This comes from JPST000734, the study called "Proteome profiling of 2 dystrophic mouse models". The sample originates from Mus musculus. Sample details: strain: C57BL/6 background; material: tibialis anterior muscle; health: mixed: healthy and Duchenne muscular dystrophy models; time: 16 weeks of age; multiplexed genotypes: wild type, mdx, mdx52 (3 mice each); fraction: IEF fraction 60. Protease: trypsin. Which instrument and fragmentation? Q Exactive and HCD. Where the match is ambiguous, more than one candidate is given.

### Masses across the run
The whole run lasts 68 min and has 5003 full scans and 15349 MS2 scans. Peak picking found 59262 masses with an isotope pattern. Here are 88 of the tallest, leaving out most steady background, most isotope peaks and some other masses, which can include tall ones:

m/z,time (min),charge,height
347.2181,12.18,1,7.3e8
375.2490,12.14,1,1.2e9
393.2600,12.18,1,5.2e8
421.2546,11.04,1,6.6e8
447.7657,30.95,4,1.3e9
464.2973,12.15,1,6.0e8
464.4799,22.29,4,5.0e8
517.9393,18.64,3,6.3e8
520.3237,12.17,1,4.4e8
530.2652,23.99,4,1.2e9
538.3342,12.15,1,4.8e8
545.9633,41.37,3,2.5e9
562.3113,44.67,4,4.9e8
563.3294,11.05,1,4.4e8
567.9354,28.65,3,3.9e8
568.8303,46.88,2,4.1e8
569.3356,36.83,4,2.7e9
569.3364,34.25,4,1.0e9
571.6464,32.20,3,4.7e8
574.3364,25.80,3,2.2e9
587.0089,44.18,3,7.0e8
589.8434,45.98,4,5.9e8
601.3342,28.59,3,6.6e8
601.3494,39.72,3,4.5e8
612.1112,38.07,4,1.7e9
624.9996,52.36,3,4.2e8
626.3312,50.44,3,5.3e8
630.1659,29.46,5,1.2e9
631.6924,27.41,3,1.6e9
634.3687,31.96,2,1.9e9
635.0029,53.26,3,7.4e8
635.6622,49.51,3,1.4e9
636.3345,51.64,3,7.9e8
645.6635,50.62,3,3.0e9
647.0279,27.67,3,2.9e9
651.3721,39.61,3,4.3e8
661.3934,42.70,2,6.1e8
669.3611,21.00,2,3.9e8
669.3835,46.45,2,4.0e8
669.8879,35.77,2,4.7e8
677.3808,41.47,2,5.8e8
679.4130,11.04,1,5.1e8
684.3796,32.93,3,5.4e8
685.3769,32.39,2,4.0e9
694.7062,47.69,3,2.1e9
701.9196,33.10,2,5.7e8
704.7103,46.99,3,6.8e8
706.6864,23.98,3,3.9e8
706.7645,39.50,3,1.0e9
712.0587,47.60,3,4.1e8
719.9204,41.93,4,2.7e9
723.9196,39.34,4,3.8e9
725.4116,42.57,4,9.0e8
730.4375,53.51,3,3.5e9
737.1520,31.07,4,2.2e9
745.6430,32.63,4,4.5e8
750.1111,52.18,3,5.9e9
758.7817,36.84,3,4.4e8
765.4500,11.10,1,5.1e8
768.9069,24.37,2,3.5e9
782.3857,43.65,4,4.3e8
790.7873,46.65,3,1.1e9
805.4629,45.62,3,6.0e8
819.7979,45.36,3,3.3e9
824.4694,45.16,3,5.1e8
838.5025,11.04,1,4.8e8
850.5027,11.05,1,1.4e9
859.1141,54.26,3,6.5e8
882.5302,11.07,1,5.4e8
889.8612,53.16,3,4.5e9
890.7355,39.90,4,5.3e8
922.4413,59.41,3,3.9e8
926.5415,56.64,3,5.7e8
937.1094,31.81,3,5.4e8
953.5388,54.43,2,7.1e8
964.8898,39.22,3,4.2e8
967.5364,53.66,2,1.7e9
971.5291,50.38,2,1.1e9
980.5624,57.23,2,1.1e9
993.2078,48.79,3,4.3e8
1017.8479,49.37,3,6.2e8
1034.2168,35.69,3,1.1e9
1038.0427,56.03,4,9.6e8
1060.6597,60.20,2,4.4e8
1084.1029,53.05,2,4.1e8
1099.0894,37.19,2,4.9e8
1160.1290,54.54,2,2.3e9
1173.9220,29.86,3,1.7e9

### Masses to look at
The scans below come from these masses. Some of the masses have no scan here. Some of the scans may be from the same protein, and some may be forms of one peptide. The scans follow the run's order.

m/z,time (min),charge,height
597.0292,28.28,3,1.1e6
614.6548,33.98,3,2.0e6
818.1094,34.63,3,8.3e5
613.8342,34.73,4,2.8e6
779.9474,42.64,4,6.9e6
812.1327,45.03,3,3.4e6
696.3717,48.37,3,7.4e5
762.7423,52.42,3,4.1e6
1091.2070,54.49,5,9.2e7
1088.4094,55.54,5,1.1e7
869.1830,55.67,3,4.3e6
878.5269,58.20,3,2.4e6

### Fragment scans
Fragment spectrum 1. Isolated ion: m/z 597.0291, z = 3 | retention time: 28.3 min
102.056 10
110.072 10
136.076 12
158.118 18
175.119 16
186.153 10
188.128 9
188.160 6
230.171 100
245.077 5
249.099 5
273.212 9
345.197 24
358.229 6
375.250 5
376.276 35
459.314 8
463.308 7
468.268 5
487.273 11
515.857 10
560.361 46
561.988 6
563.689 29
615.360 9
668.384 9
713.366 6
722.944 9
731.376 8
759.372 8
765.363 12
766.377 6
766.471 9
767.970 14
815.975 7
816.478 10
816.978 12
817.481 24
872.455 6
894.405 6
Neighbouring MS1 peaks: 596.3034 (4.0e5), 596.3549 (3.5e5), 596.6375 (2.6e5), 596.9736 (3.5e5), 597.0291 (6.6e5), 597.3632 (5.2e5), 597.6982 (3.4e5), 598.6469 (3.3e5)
Candidate: [TMT6plex]-DGK[Succinyl]EIK[TMT6plex]PSK[TMT6plex], probability 85%
Source protein: Titin (Ttn, A2ASS6)
Ion assignments:
102.056 10 imm E
110.072 10 ?
136.076 12 ?
158.118 18 ?
175.119 16 ?
186.153 10 ?
188.128 9 ?
188.160 6 ?
230.171 100 tag ion
245.077 5 ?
249.099 5 ?
273.212 9 ?
345.197 24 b1
358.229 6 ?
375.250 5 ?
376.276 35 y1
459.314 8 y4²⁺
463.308 7 y2
468.268 5 ?
487.273 11 ?
515.857 10 y5²⁺
560.361 46 y3
561.988 6 ?
563.689 29 ?
615.360 9 b6²⁺
668.384 9 ?
713.366 6 ?
722.944 9 y8²⁺
731.376 8 a4
759.372 8 b4
765.363 12 ?
766.377 6 ?
766.471 9 ?
767.970 14 ?
815.975 7 ?
816.478 10 ?
816.978 12 ?
817.481 24 ?
872.455 6 b5
894.405 6 ?

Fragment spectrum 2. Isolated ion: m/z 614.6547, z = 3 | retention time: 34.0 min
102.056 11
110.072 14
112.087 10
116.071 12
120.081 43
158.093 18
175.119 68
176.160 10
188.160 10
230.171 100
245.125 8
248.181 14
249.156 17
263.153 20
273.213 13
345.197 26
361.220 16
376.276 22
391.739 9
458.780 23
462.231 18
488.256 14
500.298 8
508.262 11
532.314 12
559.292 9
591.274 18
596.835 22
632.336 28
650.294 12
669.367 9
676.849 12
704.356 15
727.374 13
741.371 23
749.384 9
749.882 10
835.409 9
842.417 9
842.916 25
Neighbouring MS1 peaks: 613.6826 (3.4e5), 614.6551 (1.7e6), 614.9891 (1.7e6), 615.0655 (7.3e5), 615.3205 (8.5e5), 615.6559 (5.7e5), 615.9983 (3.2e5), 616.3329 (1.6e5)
Candidate: [TMT6plex]-DE[Methyl]AK[TMT6plex]FEC[Carbamidomethyl]EVSR, probability 90%
Source protein: Titin (Ttn, A2ASS6)
Ion assignments:
102.056 11 imm E
110.072 14 ?
112.087 10 imm R-NH3
116.071 12 ?
120.081 43 imm F
158.093 18 y1-NH3
175.119 68 y1
176.160 10 ?
188.160 10 ?
230.171 100 tag ion
245.125 8 y2-NH3
248.181 14 ?
249.156 17 ?
263.153 20 ?
273.213 13 ?
345.197 26 b1
361.220 16 y3
376.276 22 ?
391.739 9 ?
458.780 23 b4²⁺
462.231 18 ?
488.256 14 b2
500.298 8 ?
508.262 11 ?
532.314 12 b5²⁺
559.292 9 b3
591.274 18 ?
596.835 22 b6²⁺
632.336 28 ?
650.294 12 y5
669.367 9 ?
676.849 12 b7²⁺
704.356 15 ?
727.374 13 ?
741.371 23 b8²⁺
749.384 9 y10²⁺
749.882 10 y10²⁺ 13C
835.409 9 ?
842.417 9 ?
842.916 25 ?

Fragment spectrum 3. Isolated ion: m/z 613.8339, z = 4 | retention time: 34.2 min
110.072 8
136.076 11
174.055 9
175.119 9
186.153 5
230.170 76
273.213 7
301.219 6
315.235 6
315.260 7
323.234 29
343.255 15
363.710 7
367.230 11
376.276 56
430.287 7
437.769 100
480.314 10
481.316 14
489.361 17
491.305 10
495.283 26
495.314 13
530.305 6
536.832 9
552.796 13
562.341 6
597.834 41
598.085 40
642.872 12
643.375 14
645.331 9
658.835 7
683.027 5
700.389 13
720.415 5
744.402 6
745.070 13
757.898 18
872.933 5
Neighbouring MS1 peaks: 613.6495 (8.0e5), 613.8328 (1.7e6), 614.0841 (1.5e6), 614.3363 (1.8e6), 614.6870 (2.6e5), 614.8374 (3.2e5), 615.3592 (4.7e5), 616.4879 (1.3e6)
Candidate: [TMT6plex]-LSW[Oxidation]K[TMT6plex]M[Oxidation]PDDDGGDRIK[TMT6plex], probability 90%
Source protein: Titin (Ttn, A2ASS6)
Ion assignments:
110.072 8 ?
136.076 11 ?
174.055 9 ?
175.119 9 ?
186.153 5 ?
230.170 76 tag ion
273.213 7 ?
301.219 6 ?
315.235 6 ?
315.260 7 a1
323.234 29 y3²⁺
343.255 15 b1
363.710 7 ?
367.230 11 ?
376.276 56 y1
430.287 7 b2
437.769 100 y6²⁺
480.314 10 ?
481.316 14 ?
489.361 17 y2
491.305 10 ?
495.283 26 y7²⁺
495.314 13 b4²⁺
530.305 6 ?
536.832 9 ?
552.796 13 y8²⁺
562.341 6 ?
597.834 41 precursor-CH4SO⁴⁺
598.085 40 precursor-CH4SO⁴⁺ 13C
642.872 12 ?
643.375 14 ?
645.331 9 ?
658.835 7 y10²⁺
683.027 5 ?
700.389 13 ?
720.415 5 ?
744.402 6 ?
745.070 13 ?
757.898 18 ?
872.933 5 ?

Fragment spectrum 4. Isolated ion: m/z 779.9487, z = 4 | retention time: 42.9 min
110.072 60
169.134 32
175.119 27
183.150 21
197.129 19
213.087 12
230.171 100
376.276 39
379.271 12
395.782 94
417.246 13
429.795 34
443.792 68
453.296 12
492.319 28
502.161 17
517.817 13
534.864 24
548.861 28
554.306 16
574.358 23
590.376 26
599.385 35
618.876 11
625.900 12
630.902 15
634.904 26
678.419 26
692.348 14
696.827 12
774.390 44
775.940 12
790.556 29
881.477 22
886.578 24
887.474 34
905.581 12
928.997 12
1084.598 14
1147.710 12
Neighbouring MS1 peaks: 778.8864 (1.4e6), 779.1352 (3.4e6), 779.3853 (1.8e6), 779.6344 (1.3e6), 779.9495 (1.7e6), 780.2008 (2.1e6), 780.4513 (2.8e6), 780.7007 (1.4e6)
Candidate: [TMT6plex]-LK[TMT6plex]GEPLTASPDC[Carbamidomethyl]EIIEDGK[TMT6plex]K[TMT6plex], probability 99%
Source protein: Titin (Ttn, A2ASS6)
Ion assignments:
110.072 60 ?
169.134 32 ?
175.119 27 ?
183.150 21 ?
197.129 19 ?
213.087 12 int PD
230.171 100 tag ion
376.276 39 y1
379.271 12 b3²⁺
395.782 94 y3²⁺
417.246 13 ?
429.795 34 ?
443.792 68 b4²⁺
453.296 12 y4²⁺
492.319 28 b5²⁺
502.161 17 int PDC[Carbamidomethyl]E
517.817 13 y5²⁺
534.864 24 ?
548.861 28 b6²⁺
554.306 16 ?
574.358 23 y6²⁺
590.376 26 b7-H2O²⁺
599.385 35 b7²⁺
618.876 11 ?
625.900 12 b8-H2O²⁺
630.902 15 y7²⁺
634.904 26 b8²⁺
678.419 26 b9²⁺
692.348 14 ?
696.827 12 ?
774.390 44 ?
775.940 12 b11-NH3²⁺
790.556 29 y3
881.477 22 y11²⁺
886.578 24 b4
887.474 34 ?
905.581 12 y4
928.997 12 b13²⁺
1084.598 14 ?
1147.710 12 y6

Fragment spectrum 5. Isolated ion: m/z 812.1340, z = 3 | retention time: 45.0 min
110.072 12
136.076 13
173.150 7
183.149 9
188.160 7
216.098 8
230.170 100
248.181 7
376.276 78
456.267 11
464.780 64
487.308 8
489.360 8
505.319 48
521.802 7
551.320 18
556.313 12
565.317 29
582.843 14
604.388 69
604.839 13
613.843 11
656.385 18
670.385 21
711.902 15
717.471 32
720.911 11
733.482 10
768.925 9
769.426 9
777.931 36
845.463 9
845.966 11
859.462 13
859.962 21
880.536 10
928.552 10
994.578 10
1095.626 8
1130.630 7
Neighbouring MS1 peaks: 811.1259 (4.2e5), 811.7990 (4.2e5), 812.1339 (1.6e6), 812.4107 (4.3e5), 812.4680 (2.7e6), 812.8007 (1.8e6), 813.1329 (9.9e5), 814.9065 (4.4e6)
Candidate: [TMT6plex]-PEK[TMT6plex]DGGSPITNYIVEK[TMT6plex], probability 99%
Source protein: Titin (Ttn, A2ASS6)
Ion assignments:
110.072 12 ?
136.076 13 imm Y
173.150 7 ?
183.149 9 ?
188.160 7 ?
216.098 8 int TN
230.170 100 tag ion
248.181 7 ?
376.276 78 y1
456.267 11 b2
464.780 64 b4²⁺
487.308 8 y2-H2O
489.360 8 ?
505.319 48 y2
521.802 7 b6²⁺
551.320 18 ?
556.313 12 b7-H2O²⁺
565.317 29 b7²⁺
582.843 14 ?
604.388 69 y3
604.839 13 b8-H2O²⁺
613.843 11 b8²⁺
656.385 18 ?
670.385 21 b9²⁺
711.902 15 b10-H2O²⁺
717.471 32 y4
720.911 11 b10²⁺
733.482 10 ?
768.925 9 b11-H2O²⁺
769.426 9 b11-H2O²⁺ 13C
777.931 36 b11²⁺
845.463 9 ?
845.966 11 ?
859.462 13 b12²⁺
859.962 21 b12²⁺ 13C
880.536 10 y5
928.552 10 b4
994.578 10 y6
1095.626 8 y7
1130.630 7 ?

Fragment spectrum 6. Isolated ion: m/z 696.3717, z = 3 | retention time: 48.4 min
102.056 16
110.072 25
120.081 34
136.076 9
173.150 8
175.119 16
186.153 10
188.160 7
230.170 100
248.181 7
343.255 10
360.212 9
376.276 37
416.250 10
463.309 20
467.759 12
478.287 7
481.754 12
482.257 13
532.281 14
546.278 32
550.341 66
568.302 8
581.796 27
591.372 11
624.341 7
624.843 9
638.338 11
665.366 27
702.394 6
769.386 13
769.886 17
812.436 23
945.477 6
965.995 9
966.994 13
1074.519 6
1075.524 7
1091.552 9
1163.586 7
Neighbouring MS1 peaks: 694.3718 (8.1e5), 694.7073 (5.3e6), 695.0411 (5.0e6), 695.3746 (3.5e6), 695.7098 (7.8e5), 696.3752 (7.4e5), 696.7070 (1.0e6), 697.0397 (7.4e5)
Candidate: [TMT6plex]-WFRNEEAIFDSSK[TMT6plex], probability 99%
Source protein: Titin (Ttn, A2ASS6)
Ion assignments:
102.056 16 imm E
110.072 25 ?
120.081 34 imm F
136.076 9 ?
173.150 8 ?
175.119 16 ?
186.153 10 ?
188.160 7 ?
230.170 100 tag ion
248.181 7 ?
343.255 10 ?
360.212 9 b3²⁺
376.276 37 y1
416.250 10 b1
463.309 20 y2
467.759 12 ?
478.287 7 ?
481.754 12 b5²⁺
482.257 13 b5²⁺ 13C
532.281 14 ?
546.278 32 b6²⁺
550.341 66 y3
568.302 8 ?
581.796 27 b7²⁺
591.372 11 ?
624.341 7 ?
624.843 9 ?
638.338 11 b8²⁺
665.366 27 y4
702.394 6 b3-NH3
769.386 13 b10²⁺
769.886 17 b10²⁺ 13C
812.436 23 y5
945.477 6 b5-NH3
965.995 9 ?
966.994 13 ?
1074.519 6 b6-NH3
1075.524 7 b6-NH3 13C
1091.552 9 b6
1163.586 7 ?

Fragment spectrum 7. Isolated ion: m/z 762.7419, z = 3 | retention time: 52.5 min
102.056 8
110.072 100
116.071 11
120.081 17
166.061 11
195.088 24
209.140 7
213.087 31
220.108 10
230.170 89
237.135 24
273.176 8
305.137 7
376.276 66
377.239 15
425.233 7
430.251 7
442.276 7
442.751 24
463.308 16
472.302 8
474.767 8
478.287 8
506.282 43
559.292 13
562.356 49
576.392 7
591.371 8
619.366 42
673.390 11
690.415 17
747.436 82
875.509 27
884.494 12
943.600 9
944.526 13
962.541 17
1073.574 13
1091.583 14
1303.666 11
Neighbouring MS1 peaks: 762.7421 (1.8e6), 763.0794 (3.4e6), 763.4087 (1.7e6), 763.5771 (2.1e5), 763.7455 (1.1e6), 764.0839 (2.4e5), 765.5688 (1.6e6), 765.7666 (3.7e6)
Candidate: [TMT6plex]-FEIE[Methyl]LSEPDVHGQWK[TMT6plex], probability 90%
Source protein: Titin (Ttn, A2ASS6)
Ion assignments:
102.056 8 imm E
110.072 100 imm H
116.071 11 ?
120.081 17 imm F
166.061 11 ?
195.088 24 int HG
209.140 7 int VH-CO
213.087 31 int PD
220.108 10 ?
230.170 89 tag ion
237.135 24 int VH
273.176 8 ?
305.137 7 ?
376.276 66 y1
377.239 15 b1
425.233 7 ?
430.251 7 ?
442.276 7 ?
442.751 24 y5²⁺
463.308 16 ?
472.302 8 ?
474.767 8 ?
478.287 8 a2
506.282 43 b2
559.292 13 ?
562.356 49 y2
576.392 7 ?
591.371 8 a3
619.366 42 b3
673.390 11 y3-NH3
690.415 17 y3
747.436 82 y4
875.509 27 b5
884.494 12 y5
943.600 9 ?
944.526 13 b6-H2O
962.541 17 b6
1073.574 13 b7-H2O
1091.583 14 b7
1303.666 11 b9

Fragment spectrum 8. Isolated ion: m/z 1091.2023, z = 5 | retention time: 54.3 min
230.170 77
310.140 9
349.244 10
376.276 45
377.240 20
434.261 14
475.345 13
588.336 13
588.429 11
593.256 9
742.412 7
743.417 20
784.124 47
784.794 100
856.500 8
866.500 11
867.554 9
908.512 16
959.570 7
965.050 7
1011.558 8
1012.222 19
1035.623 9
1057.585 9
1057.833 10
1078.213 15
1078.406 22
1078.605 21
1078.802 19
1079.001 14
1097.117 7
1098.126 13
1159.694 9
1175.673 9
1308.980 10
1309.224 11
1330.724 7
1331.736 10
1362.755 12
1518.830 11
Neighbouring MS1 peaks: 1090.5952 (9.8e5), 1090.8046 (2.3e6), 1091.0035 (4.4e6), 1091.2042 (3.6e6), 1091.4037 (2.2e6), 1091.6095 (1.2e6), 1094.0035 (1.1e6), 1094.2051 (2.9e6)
Candidate: [TMT6plex]-FGPGPPC[Carbamidomethyl]VSK[TMT6plex]PLLAK[TMT6plex]DPFEPPDAPDK[TMT6plex]PIVEDVTSN[Deamidated]SM[Oxidation]LVK[TMT6plex], probability 20% / [TMT6plex]-FGPGPPC[Carbamidomethyl]VSK[TMT6plex]PLLAK[TMT6plex]DPFEPPDAPDK[TMT6plex]PIVEDVTSNSM[Oxidation]LVK[TMT6plex] picked at isotope +1, probability 5%
Source protein: Titin (Ttn, A2ASS6), if the peptide is right
Ion assignments, assuming the first:
230.170 77 tag ion
310.140 9 int PPD
349.244 10 a1
376.276 45 y1
377.240 20 b1
434.261 14 b2
475.345 13 y2
588.336 13 b4
588.429 11 y3
593.256 9 int PPDAPD
742.412 7 ?
743.417 20 b10²⁺
784.124 47 ?
784.794 100 b16³⁺
856.500 8 ?
866.500 11 ?
867.554 9 int PLLAK[TMT6plex]D
908.512 16 ?
959.570 7 ?
965.050 7 ?
1011.558 8 ?
1012.222 19 b22³⁺
1035.623 9 ?
1057.585 9 ?
1057.833 10 ?
1078.213 15 ?
1078.406 22 precursor-CH4SO⁵⁺
1078.605 21 precursor-CH4SO⁵⁺ 13C
1078.802 19 precursor-CH4SO⁵⁺ 13C2
1079.001 14 precursor-CH4SO⁵⁺ 13C3
1097.117 7 ?
1098.126 13 ?
1159.694 9 ?
1175.673 9 ?
1308.980 10 ?
1309.224 11 ?
1330.724 7 ?
1331.736 10 ?
1362.755 12 ?
1518.830 11 ?

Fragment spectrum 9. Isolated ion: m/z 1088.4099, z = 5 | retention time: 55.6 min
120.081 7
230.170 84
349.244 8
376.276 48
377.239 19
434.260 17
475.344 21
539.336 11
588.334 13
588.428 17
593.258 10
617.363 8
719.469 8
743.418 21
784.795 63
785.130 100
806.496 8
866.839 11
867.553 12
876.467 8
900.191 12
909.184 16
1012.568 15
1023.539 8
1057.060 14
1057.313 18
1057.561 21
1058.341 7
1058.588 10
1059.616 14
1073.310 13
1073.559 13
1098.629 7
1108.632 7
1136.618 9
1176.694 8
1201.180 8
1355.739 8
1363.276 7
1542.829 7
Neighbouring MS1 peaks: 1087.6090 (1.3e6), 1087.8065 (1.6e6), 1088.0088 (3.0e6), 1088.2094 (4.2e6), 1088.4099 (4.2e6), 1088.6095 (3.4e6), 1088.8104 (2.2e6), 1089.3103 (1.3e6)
Candidate: [TMT6plex]-FGPGPPC[Carbamidomethyl]VSK[TMT6plex]PLLAK[TMT6plex]DPFEPPDAPDK[TMT6plex]PIVEDVTSNSMLVK[TMT6plex] picked at isotope +3, probability 90%
Source protein: Titin (Ttn, A2ASS6)
Ion assignments:
120.081 7 imm F
230.170 84 tag ion
349.244 8 a1
376.276 48 y1
377.239 19 b1
434.260 17 b2
475.344 21 y2
539.336 11 ?
588.334 13 b4
588.428 17 y3
593.258 10 int PPDAPD
617.363 8 ?
719.469 8 y4
743.418 21 b10²⁺
784.795 63 b16³⁺
785.130 100 b16³⁺ 13C
806.496 8 y5
866.839 11 ?
867.553 12 int PLLAK[TMT6plex]D
876.467 8 ?
900.191 12 ?
909.184 16 b19³⁺
1012.568 15 ?
1023.539 8 ?
1057.060 14 ?
1057.313 18 ?
1057.561 21 ?
1058.341 7 ?
1058.588 10 ?
1059.616 14 y15²⁺
1073.310 13 ?
1073.559 13 ?
1098.629 7 ?
1108.632 7 y8
1136.618 9 ?
1176.694 8 b16²⁺
1201.180 8 y18²⁺
1355.739 8 y21²⁺
1363.276 7 b19²⁺
1542.829 7 ?

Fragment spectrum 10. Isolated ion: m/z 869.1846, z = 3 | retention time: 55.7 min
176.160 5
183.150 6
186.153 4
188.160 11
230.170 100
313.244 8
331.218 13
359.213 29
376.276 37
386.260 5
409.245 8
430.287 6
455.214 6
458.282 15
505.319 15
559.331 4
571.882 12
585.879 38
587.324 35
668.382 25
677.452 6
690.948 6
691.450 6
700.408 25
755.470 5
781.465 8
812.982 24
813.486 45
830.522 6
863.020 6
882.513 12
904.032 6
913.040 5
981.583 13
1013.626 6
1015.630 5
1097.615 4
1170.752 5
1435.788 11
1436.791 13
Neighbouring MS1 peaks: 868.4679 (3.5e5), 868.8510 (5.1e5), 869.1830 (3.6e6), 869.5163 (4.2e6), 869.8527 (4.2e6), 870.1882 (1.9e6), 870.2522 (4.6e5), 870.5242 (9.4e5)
Candidate: [TMT6plex]-EVELLK[TMT6plex]PIEDVTIYEK[TMT6plex], probability 99%
Source protein: Titin (Ttn, A2ASS6)
Ion assignments:
176.160 5 ?
183.150 6 ?
186.153 4 ?
188.160 11 ?
230.170 100 tag ion
313.244 8 ?
331.218 13 a1
359.213 29 b1
376.276 37 y1
386.260 5 ?
409.245 8 ?
430.287 6 a2
455.214 6 int PIED
458.282 15 b2
505.319 15 y2
559.331 4 a3
571.882 12 ?
585.879 38 b6²⁺
587.324 35 b3
668.382 25 y3
677.452 6 ?
690.948 6 b8²⁺
691.450 6 b8²⁺ 13C
700.408 25 b4
755.470 5 b9²⁺
781.465 8 y4
812.982 24 b10²⁺
813.486 45 b5
830.522 6 ?
863.020 6 ?
882.513 12 y5
904.032 6 b12-H2O²⁺
913.040 5 b12²⁺
981.583 13 y6
1013.626 6 ?
1015.630 5 ?
1097.615 4 ?
1170.752 5 b6
1435.788 11 y10
1436.791 13 y10 13C

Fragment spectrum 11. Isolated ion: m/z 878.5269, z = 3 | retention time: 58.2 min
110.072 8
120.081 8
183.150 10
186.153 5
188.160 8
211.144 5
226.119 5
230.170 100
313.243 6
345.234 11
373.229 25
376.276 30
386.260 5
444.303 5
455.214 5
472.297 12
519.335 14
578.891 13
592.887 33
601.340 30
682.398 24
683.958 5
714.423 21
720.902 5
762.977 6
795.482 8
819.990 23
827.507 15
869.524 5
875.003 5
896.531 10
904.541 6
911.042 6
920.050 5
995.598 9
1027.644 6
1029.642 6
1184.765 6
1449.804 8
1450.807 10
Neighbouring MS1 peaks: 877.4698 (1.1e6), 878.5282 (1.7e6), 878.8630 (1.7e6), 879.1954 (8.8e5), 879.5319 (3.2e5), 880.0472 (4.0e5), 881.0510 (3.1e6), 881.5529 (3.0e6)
Candidate: [TMT6plex]-E[Methyl]VELLK[TMT6plex]PIEDVTIYE[Methyl]K[TMT6plex], probability 90%
Source protein: Titin (Ttn, A2ASS6)
Ion assignments:
110.072 8 ?
120.081 8 ?
183.150 10 int PI-CO
186.153 5 ?
188.160 8 ?
211.144 5 int PI
226.119 5 ?
230.170 100 tag ion
313.243 6 ?
345.234 11 a1
373.229 25 b1
376.276 30 y1
386.260 5 ?
444.303 5 a2
455.214 5 int PIED
472.297 12 b2
519.335 14 y2
578.891 13 ?
592.887 33 b6²⁺
601.340 30 b3
682.398 24 y3
683.958 5 ?
714.423 21 b4
720.902 5 ?
762.977 6 ?
795.482 8 y4
819.990 23 b10²⁺
827.507 15 b5
869.524 5 b11²⁺
875.003 5 ?
896.531 10 y5
904.541 6 ?
911.042 6 b12-H2O²⁺
920.050 5 b12²⁺
995.598 9 y6
1027.644 6 ?
1029.642 6 ?
1184.765 6 b6
1449.804 8 y10
1450.807 10 y10 13C

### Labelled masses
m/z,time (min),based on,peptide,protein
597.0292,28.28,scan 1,[TMT6plex]-DGK[Succinyl]EIK[TMT6plex]PSK[TMT6plex],Ttn
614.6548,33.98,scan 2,[TMT6plex]-DE[Methyl]AK[TMT6plex]FEC[Carbamidomethyl]EVSR,Ttn
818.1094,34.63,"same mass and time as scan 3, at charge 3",[TMT6plex]-LSW[Oxidation]K[TMT6plex]M[Oxidation]PDDDGGDRIK[TMT6plex],Ttn
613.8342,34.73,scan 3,[TMT6plex]-LSW[Oxidation]K[TMT6plex]M[Oxidation]PDDDGGDRIK[TMT6plex],Ttn
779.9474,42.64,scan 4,[TMT6plex]-LK[TMT6plex]GEPLTASPDC[Carbamidomethyl]EIIEDGK[TMT6plex]K[TMT6plex],Ttn
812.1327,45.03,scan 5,[TMT6plex]-PEK[TMT6plex]DGGSPITNYIVEK[TMT6plex],Ttn
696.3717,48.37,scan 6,[TMT6plex]-WFRNEEAIFDSSK[TMT6plex],Ttn
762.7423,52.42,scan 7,[TMT6plex]-FEIE[Methyl]LSEPDVHGQWK[TMT6plex],Ttn
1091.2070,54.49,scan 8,[TMT6plex]-FGPGPPC[Carbamidomethyl]VSK[TMT6plex]PLLAK[TMT6plex]DPFEPPDAPDK[TMT6plex]PIVEDVTSN[Deamidated]SM[Oxidation]LVK[TMT6plex] (only a guess),"Ttn, if the peptide is right"
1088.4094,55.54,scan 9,[TMT6plex]-FGPGPPC[Carbamidomethyl]VSK[TMT6plex]PLLAK[TMT6plex]DPFEPPDAPDK[TMT6plex]PIVEDVTSNSMLVK[TMT6plex] picked at isotope +3,Ttn
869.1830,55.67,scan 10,[TMT6plex]-EVELLK[TMT6plex]PIEDVTIYEK[TMT6plex],Ttn
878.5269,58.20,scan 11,[TMT6plex]-E[Methyl]VELLK[TMT6plex]PIEDVTIYE[Methyl]K[TMT6plex],Ttn

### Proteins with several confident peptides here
- Scans 1, 2, 3, 4, 5, 6, 7, 9, 10 and 11: 9 peptides of Titin (Ttn, A2ASS6). These scans cover residues 13185-13200, 13559-13593, 13644-13654, 13842-13850, 14461-14473, 15896-15911, 16672-16711 and 17719-17733 of its 35213 residues. Scan 8 may belong here too.